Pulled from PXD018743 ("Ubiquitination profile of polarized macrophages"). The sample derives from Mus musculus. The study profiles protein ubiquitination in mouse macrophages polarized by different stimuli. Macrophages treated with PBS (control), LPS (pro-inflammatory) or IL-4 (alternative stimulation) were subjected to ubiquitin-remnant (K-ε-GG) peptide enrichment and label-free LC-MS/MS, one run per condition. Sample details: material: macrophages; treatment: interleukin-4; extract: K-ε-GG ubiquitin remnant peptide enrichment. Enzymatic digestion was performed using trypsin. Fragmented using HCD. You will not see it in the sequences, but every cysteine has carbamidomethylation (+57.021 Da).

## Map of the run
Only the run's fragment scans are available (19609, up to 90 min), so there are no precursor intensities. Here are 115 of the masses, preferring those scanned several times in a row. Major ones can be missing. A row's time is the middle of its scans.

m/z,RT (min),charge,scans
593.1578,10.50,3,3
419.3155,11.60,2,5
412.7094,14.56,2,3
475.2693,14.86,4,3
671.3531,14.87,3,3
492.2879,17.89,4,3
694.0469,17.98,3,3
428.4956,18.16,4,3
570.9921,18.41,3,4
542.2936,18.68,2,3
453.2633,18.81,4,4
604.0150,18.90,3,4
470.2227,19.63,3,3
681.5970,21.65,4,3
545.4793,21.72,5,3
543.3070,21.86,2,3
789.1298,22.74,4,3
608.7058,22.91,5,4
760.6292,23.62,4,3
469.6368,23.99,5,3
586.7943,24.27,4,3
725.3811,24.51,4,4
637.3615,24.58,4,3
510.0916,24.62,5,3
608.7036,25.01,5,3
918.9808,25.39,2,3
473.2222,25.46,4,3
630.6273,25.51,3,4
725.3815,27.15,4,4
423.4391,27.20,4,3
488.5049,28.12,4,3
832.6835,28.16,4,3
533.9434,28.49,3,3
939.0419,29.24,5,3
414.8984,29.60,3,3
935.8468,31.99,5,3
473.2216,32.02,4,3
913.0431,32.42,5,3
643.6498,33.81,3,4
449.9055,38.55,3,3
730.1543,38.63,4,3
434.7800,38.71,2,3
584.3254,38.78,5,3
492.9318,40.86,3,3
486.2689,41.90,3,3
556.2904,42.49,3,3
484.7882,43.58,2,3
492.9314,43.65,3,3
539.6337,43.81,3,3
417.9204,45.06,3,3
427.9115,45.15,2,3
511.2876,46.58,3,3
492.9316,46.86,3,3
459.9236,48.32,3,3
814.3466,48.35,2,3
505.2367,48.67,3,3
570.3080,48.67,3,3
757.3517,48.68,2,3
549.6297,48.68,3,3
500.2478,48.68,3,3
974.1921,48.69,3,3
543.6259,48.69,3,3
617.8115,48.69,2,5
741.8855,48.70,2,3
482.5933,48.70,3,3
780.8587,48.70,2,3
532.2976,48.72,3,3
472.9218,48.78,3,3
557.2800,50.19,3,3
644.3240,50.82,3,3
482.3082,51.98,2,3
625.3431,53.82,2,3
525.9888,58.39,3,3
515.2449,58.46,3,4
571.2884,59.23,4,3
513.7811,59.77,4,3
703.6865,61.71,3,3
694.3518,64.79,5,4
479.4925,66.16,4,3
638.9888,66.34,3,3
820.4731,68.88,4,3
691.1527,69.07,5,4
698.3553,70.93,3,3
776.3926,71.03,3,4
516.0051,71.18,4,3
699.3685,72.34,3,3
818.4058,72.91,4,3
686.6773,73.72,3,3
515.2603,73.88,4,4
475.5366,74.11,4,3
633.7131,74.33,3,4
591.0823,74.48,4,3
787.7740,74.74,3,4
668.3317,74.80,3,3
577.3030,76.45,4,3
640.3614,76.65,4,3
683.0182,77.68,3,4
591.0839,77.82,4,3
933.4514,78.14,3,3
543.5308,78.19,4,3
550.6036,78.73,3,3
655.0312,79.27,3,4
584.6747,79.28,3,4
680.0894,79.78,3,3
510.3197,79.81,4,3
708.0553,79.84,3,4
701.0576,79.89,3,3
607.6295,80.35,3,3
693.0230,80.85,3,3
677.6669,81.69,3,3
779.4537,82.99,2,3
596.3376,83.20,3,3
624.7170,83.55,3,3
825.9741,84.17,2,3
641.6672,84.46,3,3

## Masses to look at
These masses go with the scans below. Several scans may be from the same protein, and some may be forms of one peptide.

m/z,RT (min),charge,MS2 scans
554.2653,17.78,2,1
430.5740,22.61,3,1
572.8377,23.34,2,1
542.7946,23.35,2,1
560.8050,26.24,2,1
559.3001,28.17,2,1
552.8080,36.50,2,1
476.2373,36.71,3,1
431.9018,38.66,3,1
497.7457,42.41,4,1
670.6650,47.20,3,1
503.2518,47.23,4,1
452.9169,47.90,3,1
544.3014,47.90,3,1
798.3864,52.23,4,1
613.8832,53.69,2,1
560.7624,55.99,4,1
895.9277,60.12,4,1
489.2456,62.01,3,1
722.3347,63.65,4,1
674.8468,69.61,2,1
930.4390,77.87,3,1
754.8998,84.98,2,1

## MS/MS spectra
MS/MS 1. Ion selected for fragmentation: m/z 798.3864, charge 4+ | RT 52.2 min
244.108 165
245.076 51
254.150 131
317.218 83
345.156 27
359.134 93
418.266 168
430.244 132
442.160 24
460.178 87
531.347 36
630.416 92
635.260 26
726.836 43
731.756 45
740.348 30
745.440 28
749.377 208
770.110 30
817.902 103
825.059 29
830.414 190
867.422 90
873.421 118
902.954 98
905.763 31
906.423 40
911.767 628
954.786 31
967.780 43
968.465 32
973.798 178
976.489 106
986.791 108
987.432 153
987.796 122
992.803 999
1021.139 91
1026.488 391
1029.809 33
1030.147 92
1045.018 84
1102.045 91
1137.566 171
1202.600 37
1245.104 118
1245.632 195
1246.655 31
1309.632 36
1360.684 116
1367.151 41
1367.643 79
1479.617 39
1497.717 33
Fragment assignments: y25+++ at 992.803, y23+++ at 911.767, y26+++ at 1026.488, y12++ at 749.377, y21+++ at 830.414, y24+++ at 973.798, y19++ at 1137.566, y4 at 418.266, internal-GW at 244.108, b3-H2O at 254.150, y22+++ at 873.421, y21++ at 1245.104, y11 at 1360.684, y16++ at 976.489, y13++ at 817.902, y15++ at 902.954, internal-GWD at 359.134, y6 at 630.416, y18++ at 1102.045, internal-TGWD at 460.178, y17++ at 1045.018, y3 at 317.218, y23++ 13C at 1367.643, internal-DE at 245.076, y23++ at 1367.151, y22++ at 1309.632, y5 at 531.347, y26++++ at 770.110, y7 at 745.440, internal-TGW at 345.156
Proposed sequence: LTGWDESQANHFAVHHDEEK(+114.04)DVITGLK, probability 99%

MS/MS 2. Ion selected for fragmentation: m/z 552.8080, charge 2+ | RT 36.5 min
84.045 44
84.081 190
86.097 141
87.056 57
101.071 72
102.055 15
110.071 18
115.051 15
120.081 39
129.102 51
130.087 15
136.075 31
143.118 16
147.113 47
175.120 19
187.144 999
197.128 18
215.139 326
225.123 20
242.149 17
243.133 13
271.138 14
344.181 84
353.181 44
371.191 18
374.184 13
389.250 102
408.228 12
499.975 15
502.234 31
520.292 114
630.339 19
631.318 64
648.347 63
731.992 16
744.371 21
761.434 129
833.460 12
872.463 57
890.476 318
Fragment assignments: a2 at 187.144, b2 at 215.139, y6 at 890.476, immonium K-NH3 at 84.081, immonium L/I at 86.097, y5 at 761.434, y3 at 520.292, y2 at 389.250, b3 at 344.181, immonium Q at 101.071, y4-NH3 at 631.318, y4 at 648.347, y6-H2O at 872.463, y1-H2O at 129.102, y1 at 147.113, immonium E-H2O at 84.045, internal-ELQ-H2O at 353.181, internal-ELQM at 502.234, internal-IE-H2O at 225.123, y4-H2O at 630.339, b2-H2O at 197.128, internal-ELQ at 371.191, internal-LQ at 242.149, y1-NH3 at 130.087, immonium E at 102.055, internal-IE at 243.133, internal-MK(+114.04) at 374.184
Proposed sequence: TIELQMK(+114.04)K, probability 99%

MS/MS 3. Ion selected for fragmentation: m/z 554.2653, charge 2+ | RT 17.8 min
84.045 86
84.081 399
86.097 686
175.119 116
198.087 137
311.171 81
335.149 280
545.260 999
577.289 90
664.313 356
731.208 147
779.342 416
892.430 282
Fragment assignments: parent-H2O++ at 545.260, immonium L/I at 86.097, y5 at 779.342, y4 at 664.313, y6 at 892.430, y2 at 335.149, b2-H2O at 198.087, y1 at 175.119, y3 at 577.289, immonium Q-NH3 at 84.045, b3-H2O at 311.171
Proposed sequence: QSIDSK(+114.04)CR, probability 99%

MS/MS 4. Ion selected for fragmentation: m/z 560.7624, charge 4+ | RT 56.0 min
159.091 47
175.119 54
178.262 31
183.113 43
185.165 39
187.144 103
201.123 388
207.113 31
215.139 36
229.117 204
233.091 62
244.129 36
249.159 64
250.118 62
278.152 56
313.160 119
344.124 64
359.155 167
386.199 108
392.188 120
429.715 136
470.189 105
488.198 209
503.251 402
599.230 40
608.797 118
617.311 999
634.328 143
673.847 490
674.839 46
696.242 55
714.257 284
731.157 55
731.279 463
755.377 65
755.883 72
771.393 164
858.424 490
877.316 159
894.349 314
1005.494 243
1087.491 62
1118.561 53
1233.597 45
Fragment assignments: y9++ at 617.311, y10++ at 673.847, y6 at 858.424, b6 at 731.279, y7++ at 503.251, internal-LD-CO at 201.123, b7 at 894.349, b6-NH3 at 714.257, y7 at 1005.494, b4 at 488.198, internal-LD at 229.117, b3 at 359.155, y5 at 771.393, b7-NH3 at 877.316, y4 at 634.328, y6++ at 429.715, y9-NH3++ at 608.797, y5++ at 386.199, b4-H2O at 470.189, y11++ 13C at 755.883, y11++ at 755.377, y2 at 278.152, y9 at 1233.597, b5-H2O at 599.230, b2 at 244.129
Proposed sequence: KDDEENYLDLFSHK(+114.04)NMK, probability 99%

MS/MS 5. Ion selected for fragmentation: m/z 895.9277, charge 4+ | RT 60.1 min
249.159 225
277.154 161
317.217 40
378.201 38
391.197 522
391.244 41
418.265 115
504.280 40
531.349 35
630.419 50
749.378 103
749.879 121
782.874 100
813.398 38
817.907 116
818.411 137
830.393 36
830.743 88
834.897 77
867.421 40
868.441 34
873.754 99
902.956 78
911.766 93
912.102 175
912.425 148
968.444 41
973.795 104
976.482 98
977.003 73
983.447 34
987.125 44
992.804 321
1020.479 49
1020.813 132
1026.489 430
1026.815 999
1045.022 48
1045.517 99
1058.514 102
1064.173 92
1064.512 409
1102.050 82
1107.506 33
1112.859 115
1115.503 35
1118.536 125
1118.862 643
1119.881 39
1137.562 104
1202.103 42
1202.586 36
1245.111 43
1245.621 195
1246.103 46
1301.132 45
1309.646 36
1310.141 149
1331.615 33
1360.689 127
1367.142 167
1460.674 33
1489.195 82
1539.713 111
Relative to scan 1, the neutral mass is about 390.17 Da heavier. The peaks in common include scan 1's y19++, y21++, y22++, y23++, y23+++, y24+++, y25+++ and y26+++.
Fragment assignments: y26+++ 13C at 1026.815, b3 at 391.197, y26+++ at 1026.489, y25+++ at 992.804, y23+++ 13C at 912.102, y23++ at 1367.142, y13++ 13C at 818.411, y11 at 1360.689, y28+++ at 1118.536, y12++ 13C at 749.879, y13++ at 817.907, y4 at 418.265, y19++ at 1137.562, y24+++ at 973.795, y12++ at 749.378, y17++ 13C at 1045.517, y16++ at 976.482, y23+++ at 911.766, y27+++ at 1064.173, y18++ at 1102.050, y15++ at 902.956, y6 at 630.419, y17++ at 1045.022, y22-NH3++ at 1301.132, y21++ at 1245.111, b4 at 504.280, y29++++ at 867.421, y3 at 317.217, internal-YLT at 378.201, y22++ at 1309.646, y5 at 531.349
Proposed sequence: NIYLTGWDESQANHFAVHHDEEK(+114.04)DVITGLK, probability 90%

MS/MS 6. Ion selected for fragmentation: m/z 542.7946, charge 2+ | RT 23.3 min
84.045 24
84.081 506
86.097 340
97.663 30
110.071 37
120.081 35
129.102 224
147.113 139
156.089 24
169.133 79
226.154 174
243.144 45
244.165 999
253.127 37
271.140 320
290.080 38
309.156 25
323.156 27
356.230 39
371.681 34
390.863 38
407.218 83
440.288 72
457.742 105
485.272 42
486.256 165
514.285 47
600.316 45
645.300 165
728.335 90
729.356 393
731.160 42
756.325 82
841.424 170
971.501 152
Fragment assignments: y2 at 244.165, immonium K-NH3 at 84.081, y6 at 729.356, immonium L/I at 86.097, y1-H2O at 129.102, y2-H2O at 226.154, b6 at 841.424, y7++ at 486.256, b4 at 645.300, y7 at 971.501, y1 at 147.113, y4 at 440.288, y5 at 600.316, b3 at 485.272, b2 at 356.230, internal-EC at 290.080, b5++ at 371.681, b4++ at 323.156, immonium E-H2O at 84.045
Proposed sequence: IK(+114.04)ECPVPK, probability 99%

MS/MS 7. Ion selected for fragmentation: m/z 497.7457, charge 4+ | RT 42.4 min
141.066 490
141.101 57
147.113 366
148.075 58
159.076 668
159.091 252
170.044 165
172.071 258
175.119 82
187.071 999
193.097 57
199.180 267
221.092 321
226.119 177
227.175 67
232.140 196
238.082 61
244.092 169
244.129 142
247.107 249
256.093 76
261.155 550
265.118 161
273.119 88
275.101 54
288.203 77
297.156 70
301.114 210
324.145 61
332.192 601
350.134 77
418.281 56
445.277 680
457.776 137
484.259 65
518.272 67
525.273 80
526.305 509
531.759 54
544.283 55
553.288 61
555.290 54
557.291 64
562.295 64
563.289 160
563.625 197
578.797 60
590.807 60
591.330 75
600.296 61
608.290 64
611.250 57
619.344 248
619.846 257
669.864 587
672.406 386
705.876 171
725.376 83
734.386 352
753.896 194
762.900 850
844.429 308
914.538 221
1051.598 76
Fragment assignments: internal-GE at 187.071, y13++ at 762.900, y4 at 445.277, internal-GE-CO at 159.076, y3 at 332.192, y11++ at 669.864, y2 at 261.155, y9++ at 526.305, y7 at 672.406, y1 at 147.113, y12++ at 734.386, internal-YG at 221.092, y14++ at 844.429, internal-IL-CO at 199.180, b3 at 172.071, y10++ 13C at 619.846, immonium W at 159.091, y10++ at 619.344, y8 at 914.538, b4 at 301.114, y14+++ 13C at 563.625, y13-H2O++ at 753.896, internal-GGE at 244.092, y14+++ at 563.289, y2-NH3 at 244.129, y8++ at 457.776, a4 at 273.119, y12-H2O++ at 725.376, internal-GEY at 350.134, y9 at 1051.598, internal-IL at 227.175, internal-WH at 324.145, internal-YG-CO at 193.097
Proposed sequence: GGGEYGETWHK(+114.04)GGILANK, probability 99%

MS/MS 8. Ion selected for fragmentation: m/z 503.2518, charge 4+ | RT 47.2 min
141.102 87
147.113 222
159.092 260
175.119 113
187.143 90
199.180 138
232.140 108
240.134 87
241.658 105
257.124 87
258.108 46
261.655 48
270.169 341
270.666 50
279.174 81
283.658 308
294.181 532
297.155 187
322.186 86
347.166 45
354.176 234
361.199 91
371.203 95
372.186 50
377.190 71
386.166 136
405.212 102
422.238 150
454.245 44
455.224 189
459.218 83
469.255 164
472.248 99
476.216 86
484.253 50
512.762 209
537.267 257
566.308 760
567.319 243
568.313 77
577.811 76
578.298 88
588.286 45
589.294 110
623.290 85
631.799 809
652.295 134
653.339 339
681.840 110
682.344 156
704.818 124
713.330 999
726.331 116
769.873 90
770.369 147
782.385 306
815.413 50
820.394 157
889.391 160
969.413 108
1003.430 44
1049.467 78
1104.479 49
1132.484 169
Fragment assignments: y11++ at 713.330, y10++ at 631.799, y2 at 294.181, immonium W at 159.092, y4 at 537.267, b4-H2O at 567.319, b2-NH3 at 354.176, y1 at 147.113, b3-NH3 at 455.224, y13++ at 820.394, y12++ 13C at 770.369, y5 at 652.295, y11-NH3++ at 704.818, y3-H2O at 405.212, b3 at 472.248, b2 at 371.203, y12++ at 769.873, b9-NH3++ at 578.298, y10-NH3++ at 623.290, y8 at 1049.467, b4-NH3 at 568.313, b9-H2O++ at 577.811, internal-YGR at 377.190, b3-H2O at 454.245
Proposed sequence: QK(+114.04)TLYGRPNWDNEFK, probability 99%

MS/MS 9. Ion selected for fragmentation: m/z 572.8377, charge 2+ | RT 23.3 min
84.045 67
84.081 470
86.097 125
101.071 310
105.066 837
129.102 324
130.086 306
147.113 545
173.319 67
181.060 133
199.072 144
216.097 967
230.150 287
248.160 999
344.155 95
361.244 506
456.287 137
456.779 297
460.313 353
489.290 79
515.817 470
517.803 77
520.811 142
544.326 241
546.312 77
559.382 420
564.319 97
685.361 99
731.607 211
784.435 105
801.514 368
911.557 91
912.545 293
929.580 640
Fragment assignments: y2 at 248.160, b2 at 216.097, y7 at 929.580, y1 at 147.113, y3 at 361.244, immonium K-NH3 at 84.081, y5 at 559.382, y6 at 801.514, y4 at 460.313, y1-H2O at 129.102, immonium Q at 101.071, y1-NH3 at 130.086, y7-NH3++ at 456.779, y7-NH3 at 912.545, y2-H2O at 230.150, b2-NH3 at 199.072, y8-NH3++ at 520.811, y7-H2O++ at 456.287, immonium L/I at 86.097, b6 at 784.435, b5 at 685.361, parent-NH3++ at 564.319, b3 at 344.155, y7-H2O at 911.557, immonium Q-NH3 at 84.045
Proposed sequence: SQQK(+114.04)VVITK, probability 99%

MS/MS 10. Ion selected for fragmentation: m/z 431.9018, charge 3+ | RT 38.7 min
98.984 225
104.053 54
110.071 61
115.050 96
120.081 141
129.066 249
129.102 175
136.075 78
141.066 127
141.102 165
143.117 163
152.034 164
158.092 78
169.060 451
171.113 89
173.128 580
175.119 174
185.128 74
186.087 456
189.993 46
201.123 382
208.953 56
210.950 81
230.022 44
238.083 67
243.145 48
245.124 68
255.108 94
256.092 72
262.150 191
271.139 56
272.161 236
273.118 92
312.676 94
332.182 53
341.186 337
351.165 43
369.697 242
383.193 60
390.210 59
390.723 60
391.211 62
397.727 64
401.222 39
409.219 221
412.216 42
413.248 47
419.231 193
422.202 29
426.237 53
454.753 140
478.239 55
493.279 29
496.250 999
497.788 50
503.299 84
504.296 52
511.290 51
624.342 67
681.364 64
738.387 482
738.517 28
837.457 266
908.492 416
Fragment assignments: y4 at 496.250, internal-SL-CO at 173.128, y5 at 738.387, b2 at 186.087, b2-NH3 at 169.060, y7 at 908.492, internal-SL at 201.123, y6 at 837.457, y5++ at 369.697, internal-SLA at 272.161, y3 at 409.219, y6++ at 419.231, y2 at 262.150, y1 at 175.119, internal-AV-CO at 143.117, immonium F at 120.081, y7++ at 454.753, b3-H2O at 255.108, b3 at 273.118, internal-AV at 171.113, a2 at 158.092, internal-LA at 185.128, b3-NH3 at 256.092, a3 at 245.124, y3-H2O at 391.211, b7-H2O++ at 390.723, y4-H2O at 478.239, y8++ at 511.290, internal-AVK(+114.04) at 413.248
Proposed sequence: GQSLAVK(+114.04)SFSR, probability 99%

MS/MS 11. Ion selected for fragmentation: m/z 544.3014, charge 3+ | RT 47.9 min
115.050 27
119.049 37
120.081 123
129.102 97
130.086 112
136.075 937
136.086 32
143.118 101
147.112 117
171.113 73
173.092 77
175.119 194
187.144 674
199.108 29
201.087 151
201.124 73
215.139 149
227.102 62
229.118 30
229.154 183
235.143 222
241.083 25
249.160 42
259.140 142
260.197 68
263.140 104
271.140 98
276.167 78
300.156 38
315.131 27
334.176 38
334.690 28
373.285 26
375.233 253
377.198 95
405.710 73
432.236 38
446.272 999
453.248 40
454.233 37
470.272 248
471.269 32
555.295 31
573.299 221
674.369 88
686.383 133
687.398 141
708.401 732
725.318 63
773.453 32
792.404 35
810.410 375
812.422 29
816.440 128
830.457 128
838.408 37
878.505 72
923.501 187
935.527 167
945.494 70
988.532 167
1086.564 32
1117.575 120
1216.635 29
Fragment assignments: y4 at 446.272, immonium Y at 136.075, y6 at 708.401, b7 at 810.410, y3 at 375.233, b3 at 470.272, internal-YV-CO at 235.143, y1 at 175.119, b8 at 923.501, y9 at 935.527, y2-NH3 at 259.140, internal-YV at 263.140, internal-GL-CO at 143.118, b6++ at 377.198, y2 at 276.167, internal-VT at 201.124, internal-GL at 171.113, b7++ at 405.710, y8 at 878.505, internal-PE at 227.102, b3-NH3 at 453.248, internal-GLY at 334.176, internal-PEGGL at 454.233, b7-H2O at 792.404, b9 at 1086.564, internal-PE-CO at 199.108, internal-GG at 115.050
Proposed sequence: IK(+114.04)NPEGGLYVAVTR, probability 99%

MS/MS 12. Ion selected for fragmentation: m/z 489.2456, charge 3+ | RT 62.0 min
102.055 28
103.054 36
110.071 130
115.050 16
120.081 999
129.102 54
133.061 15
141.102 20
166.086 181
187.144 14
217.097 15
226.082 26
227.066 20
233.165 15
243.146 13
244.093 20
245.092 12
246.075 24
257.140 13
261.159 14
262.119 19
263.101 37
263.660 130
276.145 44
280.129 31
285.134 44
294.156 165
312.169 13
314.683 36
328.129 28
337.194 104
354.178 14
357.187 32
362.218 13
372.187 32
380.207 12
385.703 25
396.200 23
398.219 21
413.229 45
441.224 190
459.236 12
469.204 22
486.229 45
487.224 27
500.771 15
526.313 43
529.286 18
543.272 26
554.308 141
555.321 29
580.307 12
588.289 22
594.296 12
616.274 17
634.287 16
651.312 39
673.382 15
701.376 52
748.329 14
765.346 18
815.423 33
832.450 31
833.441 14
Fragment assignments: immonium F at 120.081, b4 at 441.224, y1 at 166.086, b3 at 294.156, b5 at 554.308, immonium H at 110.071, a2 at 129.102, b6 at 701.376, internal-NK(+114.04)E at 486.229, a4 at 413.229, internal-HF at 285.134, b3-H2O at 276.145, a5 at 526.313, y4 at 651.312, y2-NH3 at 263.101, b7 at 815.423, internal-K(+114.04)E at 372.187, internal-NK(+114.04) at 357.187, y2 at 280.129, immonium E at 102.055, internal-EN-H2O at 226.082, internal-HFI at 398.219, internal-EN at 244.093, y2-H2O at 262.119, y5 at 765.346, b8++ at 529.286, y4-NH3 at 634.287, internal-FI-CO at 233.165, a6 at 673.382, internal-K(+114.04)E-H2O at 354.178, internal-FI at 261.159, y5-NH3 at 748.329, internal-HF-CO at 257.140
Proposed sequence: GVHFIFNK(+114.04)ENF, probability 99%

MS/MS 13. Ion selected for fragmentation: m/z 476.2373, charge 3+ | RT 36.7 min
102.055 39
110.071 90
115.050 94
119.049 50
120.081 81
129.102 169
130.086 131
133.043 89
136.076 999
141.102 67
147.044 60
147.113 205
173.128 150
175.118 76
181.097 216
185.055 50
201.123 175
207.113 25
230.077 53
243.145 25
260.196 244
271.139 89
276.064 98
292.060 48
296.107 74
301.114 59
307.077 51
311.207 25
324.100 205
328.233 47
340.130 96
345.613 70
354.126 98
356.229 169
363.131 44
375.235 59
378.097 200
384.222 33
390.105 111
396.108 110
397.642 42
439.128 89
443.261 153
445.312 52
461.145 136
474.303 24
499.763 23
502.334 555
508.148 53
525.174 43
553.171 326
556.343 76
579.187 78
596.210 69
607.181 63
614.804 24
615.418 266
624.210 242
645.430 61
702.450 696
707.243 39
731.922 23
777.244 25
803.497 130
Fragment assignments: immonium Y at 136.076, y5 at 702.450, y3 at 502.334, b4 at 553.171, y4 at 615.418, y2 at 260.196, b5 at 624.210, b2 at 324.100, y1 at 147.113, internal-SL at 201.123, y1-H2O at 129.102, internal-LK(+114.04) at 356.229, internal-SLK(+114.04) at 443.261, internal-SL-CO at 173.128, internal-CDNA at 461.145, y1-NH3 at 130.086, y6 at 803.497, internal-CDN at 390.105, internal-CD at 276.064, b3 at 439.128, immonium C(cam) at 133.043, internal-SLK(+114.04)L at 556.343, a2 at 296.107, a5 at 596.210, b5-NH3 at 607.181, internal-DNA at 301.114, internal-DN at 230.077, internal-LK(+114.04)-CO at 328.233, a4 at 525.174, b6-H2O at 707.243
Proposed sequence: YCDNATSLK(+114.04)LK, probability 99%

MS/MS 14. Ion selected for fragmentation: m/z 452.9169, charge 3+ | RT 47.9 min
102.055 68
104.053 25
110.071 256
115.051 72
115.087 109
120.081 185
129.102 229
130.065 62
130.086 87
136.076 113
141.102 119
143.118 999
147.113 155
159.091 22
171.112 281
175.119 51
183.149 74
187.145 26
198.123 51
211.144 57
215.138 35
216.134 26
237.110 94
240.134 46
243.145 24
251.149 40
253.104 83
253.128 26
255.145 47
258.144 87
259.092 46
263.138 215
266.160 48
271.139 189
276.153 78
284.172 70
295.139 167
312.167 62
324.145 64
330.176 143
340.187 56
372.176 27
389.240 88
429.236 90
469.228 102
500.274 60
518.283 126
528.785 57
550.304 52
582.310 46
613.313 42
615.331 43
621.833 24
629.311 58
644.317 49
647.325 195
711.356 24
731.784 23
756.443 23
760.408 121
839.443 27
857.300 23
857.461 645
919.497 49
Fragment assignments: a2 at 143.118, y7 at 857.461, b2 at 171.112, y1-H2O at 129.102, y5 at 647.325, y1 at 147.113, internal-SK(+114.04) at 330.176, y4 at 518.283, y6 at 760.408, internal-PLEE at 469.228, y7++ at 429.236, y3 at 389.240, y1-NH3 at 130.086, b3 at 258.144, y2 at 276.153, internal-PL-CO at 183.149, immonium E at 102.055, internal-SK(+114.04)-H2O at 312.167, y4-H2O at 500.274, y5-H2O at 629.311, internal-PL at 211.144, internal-PLE at 340.187, y8++ at 550.304, internal-EE at 259.092, b3-H2O at 240.134, internal-PLEEL at 582.310, internal-LEE at 372.176, y7-H2O at 839.443, internal-PLEELE at 711.356
Proposed sequence: GLSK(+114.04)PLEELEK, probability 99%

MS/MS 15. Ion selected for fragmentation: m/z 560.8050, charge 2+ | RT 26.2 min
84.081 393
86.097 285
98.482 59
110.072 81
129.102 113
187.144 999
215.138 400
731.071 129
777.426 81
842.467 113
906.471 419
Against scan 2, this peptide measures about 15.99 Da heavier. Recurring here: that scan's b2. Moved by the same mass: that scan's y5 to 777.426, y6 to 906.471.
Fragment assignments: a2 at 187.144, y6 at 906.471, b2 at 215.138, immonium K-NH3 at 84.081, immonium L/I at 86.097, y1-H2O at 129.102, y6-CH4SO at 842.467, y5 at 777.426
Proposed sequence: TIELQM(+15.99)K(+114.04)K, probability 85%

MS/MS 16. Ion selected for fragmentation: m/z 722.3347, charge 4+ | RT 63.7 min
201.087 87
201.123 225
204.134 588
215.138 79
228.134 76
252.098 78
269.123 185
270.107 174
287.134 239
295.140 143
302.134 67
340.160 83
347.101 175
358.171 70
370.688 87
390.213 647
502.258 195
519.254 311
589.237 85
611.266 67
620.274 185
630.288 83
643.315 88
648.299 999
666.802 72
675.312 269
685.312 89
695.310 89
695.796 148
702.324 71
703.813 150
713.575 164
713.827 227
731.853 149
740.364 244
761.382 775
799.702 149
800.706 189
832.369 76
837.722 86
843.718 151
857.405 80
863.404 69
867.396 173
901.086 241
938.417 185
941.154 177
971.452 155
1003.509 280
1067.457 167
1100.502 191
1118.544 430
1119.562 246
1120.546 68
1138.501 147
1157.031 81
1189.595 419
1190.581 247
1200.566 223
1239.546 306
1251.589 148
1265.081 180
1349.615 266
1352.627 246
Fragment assignments: y5 at 648.299, y6 at 761.382, y3 at 390.213, y2 at 204.134, y8 at 1118.544, y9 at 1189.595, y4 at 519.254, y7 at 1003.509, y10++ at 675.312, y10 at 1349.615, y22+++ at 901.086, b3 at 287.134, internal-SL at 201.123, y19++ at 1200.566, y7++ at 502.258, y17++ at 1100.502, y19+++ at 800.706, b3-H2O at 269.123, y20++ at 1265.081, internal-CAD at 347.101, b3-NH3 at 270.107, y21+++ at 867.396, y15++ at 971.452, y20+++ at 843.718, b13-H2O++ at 703.813, y11++ at 731.853, internal-AE at 201.087, internal-CADK(+114.04) at 589.237, b4-H2O at 340.160, y5-H2O at 630.288, y18++ at 1157.031, internal-NL at 228.134, y10-NH3++ at 666.802, b4 at 358.171, internal-TAE at 302.134
Proposed sequence: GQTAESLEEHNLDICADK(+114.04)IEEWGK, probability 99%

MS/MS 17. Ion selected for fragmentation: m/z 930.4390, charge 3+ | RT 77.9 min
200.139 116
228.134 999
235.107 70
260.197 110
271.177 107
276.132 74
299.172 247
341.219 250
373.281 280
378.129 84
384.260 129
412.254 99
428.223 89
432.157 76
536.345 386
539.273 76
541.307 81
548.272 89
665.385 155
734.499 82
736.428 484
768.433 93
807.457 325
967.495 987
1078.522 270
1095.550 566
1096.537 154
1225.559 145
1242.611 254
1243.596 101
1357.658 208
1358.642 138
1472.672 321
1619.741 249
Fragment assignments: b3 at 228.134, y8 at 967.495, y9 at 1095.550, y6 at 736.428, y4 at 536.345, y7 at 807.457, y12 at 1472.672, y3 at 373.281, y9-NH3 at 1078.522, y10 at 1242.611, b4 at 341.219, y13 at 1619.741, internal-LAN at 299.172, y11 at 1357.658, y5 at 665.385, a5 at 384.260, a3 at 200.139, y2 at 260.197, b5 at 412.254, b7 at 768.433, y9++ at 548.272, internal-ANK(+114.04) at 428.223, internal-FDD at 378.129, internal-LANK(+114.04) at 541.307, y9-H2O++ at 539.273, internal-CAAE at 432.157, internal-FQ at 276.132
Proposed sequence: GGILANK(+114.04)QNCFDDFQCAAEYLIK, probability 99%

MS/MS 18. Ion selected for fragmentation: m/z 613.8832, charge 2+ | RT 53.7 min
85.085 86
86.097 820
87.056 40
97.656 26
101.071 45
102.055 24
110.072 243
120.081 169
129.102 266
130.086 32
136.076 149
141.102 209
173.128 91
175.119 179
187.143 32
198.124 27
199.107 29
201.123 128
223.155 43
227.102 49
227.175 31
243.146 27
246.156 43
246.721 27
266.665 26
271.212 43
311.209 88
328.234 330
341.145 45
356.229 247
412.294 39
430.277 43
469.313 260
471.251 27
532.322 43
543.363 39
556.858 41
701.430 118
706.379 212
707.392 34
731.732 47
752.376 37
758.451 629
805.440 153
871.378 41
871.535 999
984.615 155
Fragment assignments: y9 at 871.535, immonium L/I at 86.097, y8 at 758.451, a2 at 328.234, b3 at 469.313, b2 at 356.229, y1 at 175.119, y10 at 984.615, y7 at 701.430, y2 at 246.156, y4 at 430.277, y5 at 543.363, internal-LL at 227.175
Proposed sequence: K(+114.04)LLGSALALAR, probability 99%

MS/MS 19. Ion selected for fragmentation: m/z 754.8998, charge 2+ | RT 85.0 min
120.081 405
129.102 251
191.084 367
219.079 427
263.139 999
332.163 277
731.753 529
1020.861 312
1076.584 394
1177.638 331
Fragment assignments: b2 at 219.079, immonium F at 120.081, y8 at 1076.584, a2 at 191.084, y9 at 1177.638, b3 at 332.163
Proposed sequence: M(+15.99)ALTLLDYLFHR, probability 85%

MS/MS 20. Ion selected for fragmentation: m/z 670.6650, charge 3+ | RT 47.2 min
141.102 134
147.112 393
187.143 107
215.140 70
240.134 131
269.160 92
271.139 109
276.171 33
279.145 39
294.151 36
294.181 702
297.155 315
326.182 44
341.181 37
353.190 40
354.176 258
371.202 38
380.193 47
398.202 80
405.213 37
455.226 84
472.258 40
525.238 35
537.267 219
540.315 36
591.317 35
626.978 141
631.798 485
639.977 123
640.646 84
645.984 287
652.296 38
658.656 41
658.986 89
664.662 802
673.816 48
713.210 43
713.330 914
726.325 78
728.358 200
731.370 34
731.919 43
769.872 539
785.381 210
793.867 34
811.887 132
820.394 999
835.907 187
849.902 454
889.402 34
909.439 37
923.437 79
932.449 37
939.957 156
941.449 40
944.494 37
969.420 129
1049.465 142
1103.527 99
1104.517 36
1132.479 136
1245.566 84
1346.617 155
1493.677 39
Same neutral mass as scan 8, at another charge and at about the same time. Shared peaks include that scan's y2, y4, y5, y8, y10++, y11++, y12++ and y13++.
Fragment assignments: y13++ at 820.394, y11++ at 713.330, parent-H2O+++ at 664.662, y2 at 294.181, y12++ at 769.872, y10++ at 631.798, b13-H2O++ at 849.902, y1 at 147.112, b2-NH3 at 354.176, y4 at 537.267, b12-H2O++ at 785.381, b11-H2O++ at 728.358, y8 at 1049.465, y13-NH3++ at 811.887, internal-TL-CO at 187.143, y10-NH3 at 1245.566, b3-NH3 at 455.226, b14-H2O++ at 923.437, internal-TL at 215.140, b2-H2O at 353.190, b2 at 371.202, y5 at 652.296, b7-NH3 at 944.494, y3-H2O at 405.213, b14++ at 932.449, y8++ at 525.238, b5-NH3 at 731.370, y2-H2O at 276.171
Proposed sequence: QK(+114.04)TLYGRPNWDNEFK, probability 99%

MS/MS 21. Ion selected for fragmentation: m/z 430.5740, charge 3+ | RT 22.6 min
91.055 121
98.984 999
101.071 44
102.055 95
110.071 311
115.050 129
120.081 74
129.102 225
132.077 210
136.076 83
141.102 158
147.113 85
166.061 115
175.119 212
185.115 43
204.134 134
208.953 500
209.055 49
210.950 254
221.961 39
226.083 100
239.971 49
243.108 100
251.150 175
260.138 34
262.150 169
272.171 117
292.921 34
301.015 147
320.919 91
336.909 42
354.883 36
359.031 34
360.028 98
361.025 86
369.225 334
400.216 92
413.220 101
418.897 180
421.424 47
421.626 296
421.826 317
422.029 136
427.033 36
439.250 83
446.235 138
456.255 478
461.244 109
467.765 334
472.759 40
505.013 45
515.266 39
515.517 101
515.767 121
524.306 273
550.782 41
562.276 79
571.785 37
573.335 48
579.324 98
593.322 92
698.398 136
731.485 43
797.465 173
Fragment assignments: y4 at 456.255, y3 at 369.225, y7++ at 467.765, immonium H at 110.071, y8++ at 524.306, y1 at 175.119, y6 at 797.465, y5 at 698.398, y2 at 272.171, b7++ at 461.244, b2 at 243.108, b2-NH3 at 226.083, y9-H2O++ at 579.324, immonium Q at 101.071, y3++ at 185.115
Proposed sequence: NQIHVK(+114.04)SPPR, probability 99%

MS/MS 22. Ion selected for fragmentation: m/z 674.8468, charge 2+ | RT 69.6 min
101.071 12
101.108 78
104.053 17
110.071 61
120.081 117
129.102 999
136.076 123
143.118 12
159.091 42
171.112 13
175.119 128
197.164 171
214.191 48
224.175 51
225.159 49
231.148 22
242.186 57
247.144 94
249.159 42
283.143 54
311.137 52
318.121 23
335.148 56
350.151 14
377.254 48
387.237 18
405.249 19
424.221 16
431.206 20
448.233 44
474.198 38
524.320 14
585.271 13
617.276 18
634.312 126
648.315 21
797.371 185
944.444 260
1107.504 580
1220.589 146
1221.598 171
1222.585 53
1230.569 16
Fragment assignments: y7 at 1107.504, y6 at 944.444, y5 at 797.371, y8 13C at 1221.598, y8 at 1220.589, y1 at 175.119, y4 at 634.312, immonium Y at 136.076, immonium F at 120.081, a1 at 101.108, b2 at 242.186, y2 at 335.148, internal-YF-CO at 283.143, internal-YF at 311.137, b2-H2O at 224.175, b2-NH3 at 225.159, a3 at 377.254, a2 at 214.191, y3 at 448.233, immonium W at 159.091, internal-YFY at 474.198, y2-NH3 at 318.121, y3-NH3 at 431.206, b3 at 405.249, b3-H2O at 387.237, internal-IYF at 424.221, internal-YW at 350.151
Proposed sequence: KIYFYWLCR, probability 80%; else KIYFYWICR, probability 15%
Mass alone cannot separate the I and L versions.

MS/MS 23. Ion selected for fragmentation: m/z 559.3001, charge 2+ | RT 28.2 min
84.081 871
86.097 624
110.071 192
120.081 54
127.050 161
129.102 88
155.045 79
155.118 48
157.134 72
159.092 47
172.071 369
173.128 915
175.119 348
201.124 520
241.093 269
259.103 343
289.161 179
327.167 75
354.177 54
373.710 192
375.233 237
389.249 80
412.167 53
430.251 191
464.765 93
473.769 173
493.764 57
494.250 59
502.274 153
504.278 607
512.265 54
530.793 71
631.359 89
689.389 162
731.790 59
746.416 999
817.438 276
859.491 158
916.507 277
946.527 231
Fragment assignments: y5 at 746.416, internal-SI-CO at 173.128, immonium L/I at 86.097, y4 at 504.278, internal-SI at 201.124, b2 at 172.071, y1 at 175.119, b3 at 259.103, b3-H2O at 241.093, y3 at 375.233, y7 at 946.527, y5++ at 373.710, y6++ at 430.251, y7++ at 473.769, y6 at 859.491, y7-H2O++ at 464.765, b2-NH3 at 155.045, y8++ at 530.793, b4-H2O at 354.177
Proposed sequence: GNSIK(+114.04)ESIR, probability 99%

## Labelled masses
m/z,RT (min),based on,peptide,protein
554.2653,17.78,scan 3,QSIDSK(+114.04)CR,Banp
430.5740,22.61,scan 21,NQIHVK(+114.04)SPPR,Gps1
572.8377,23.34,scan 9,SQQK(+114.04)VVITK,Cybb (or a close relative)
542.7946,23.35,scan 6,IK(+114.04)ECPVPK,Cybb
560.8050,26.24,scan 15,TIELQM(+15.99)K(+114.04)K,Cybb
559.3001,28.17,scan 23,GNSIK(+114.04)ESIR,Gps1
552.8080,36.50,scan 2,TIELQMK(+114.04)K,Cybb
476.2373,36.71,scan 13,YCDNATSLK(+114.04)LK,Cybb
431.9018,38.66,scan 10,GQSLAVK(+114.04)SFSR,Banp
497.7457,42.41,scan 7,GGGEYGETWHK(+114.04)GGILANK,Prep
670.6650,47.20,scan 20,QK(+114.04)TLYGRPNWDNEFK,Cybb
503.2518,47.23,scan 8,QK(+114.04)TLYGRPNWDNEFK,Cybb
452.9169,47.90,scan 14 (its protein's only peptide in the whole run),GLSK(+114.04)PLEELEK,Ncor2 (rests on one peptide)
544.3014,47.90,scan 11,IK(+114.04)NPEGGLYVAVTR,Cybb
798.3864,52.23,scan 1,LTGWDESQANHFAVHHDEEK(+114.04)DVITGLK,Cybb
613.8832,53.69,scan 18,K(+114.04)LLGSALALAR,Cybb
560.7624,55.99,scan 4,KDDEENYLDLFSHK(+114.04)NMK,Khdrbs1
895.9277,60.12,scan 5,NIYLTGWDESQANHFAVHHDEEK(+114.04)DVITGLK,Cybb
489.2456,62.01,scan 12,GVHFIFNK(+114.04)ENF,Cybb
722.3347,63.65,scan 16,GQTAESLEEHNLDICADK(+114.04)IEEWGK,Cybb
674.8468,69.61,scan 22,KIYFYWLCR (I or L uncertain),Cybb (or a close relative)
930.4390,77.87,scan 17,GGILANK(+114.04)QNCFDDFQCAAEYLIK,Prep
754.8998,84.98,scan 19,M(+15.99)ALTLLDYLFHR,Banp

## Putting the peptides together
- Scans 1, 2, 5, 6, 8, 9, 11, 12, 13, 15, 16, 18, 20 and 22: 12 peptides of NADPH oxidase 2 (Cybb, Q61093). These scans cover residues 44-54, 160-173, 230-261, 291-299, 307-314, 427-446, 477-521 and 560-570 of its 570 residues. 2 of the peptides could also come from a close relative.
- Scans 3, 10 and 19: 3 peptides of Protein BANP (Banp, Q8VBU8). These scans cover residues 259-270, 317-324 and 333-343 of its 548 residues.
- Scans 7 and 17: 2 peptides of Prolyl endopeptidase (Prep, Q9QUR6). These scans cover residues 506-539 of its 710 residues.
- Scans 21 and 23: 2 peptides of COP9 signalosome complex subunit 1 (Gps1, Q99LD4). These scans cover residues 134-142 and 442-451 of its 471 residues.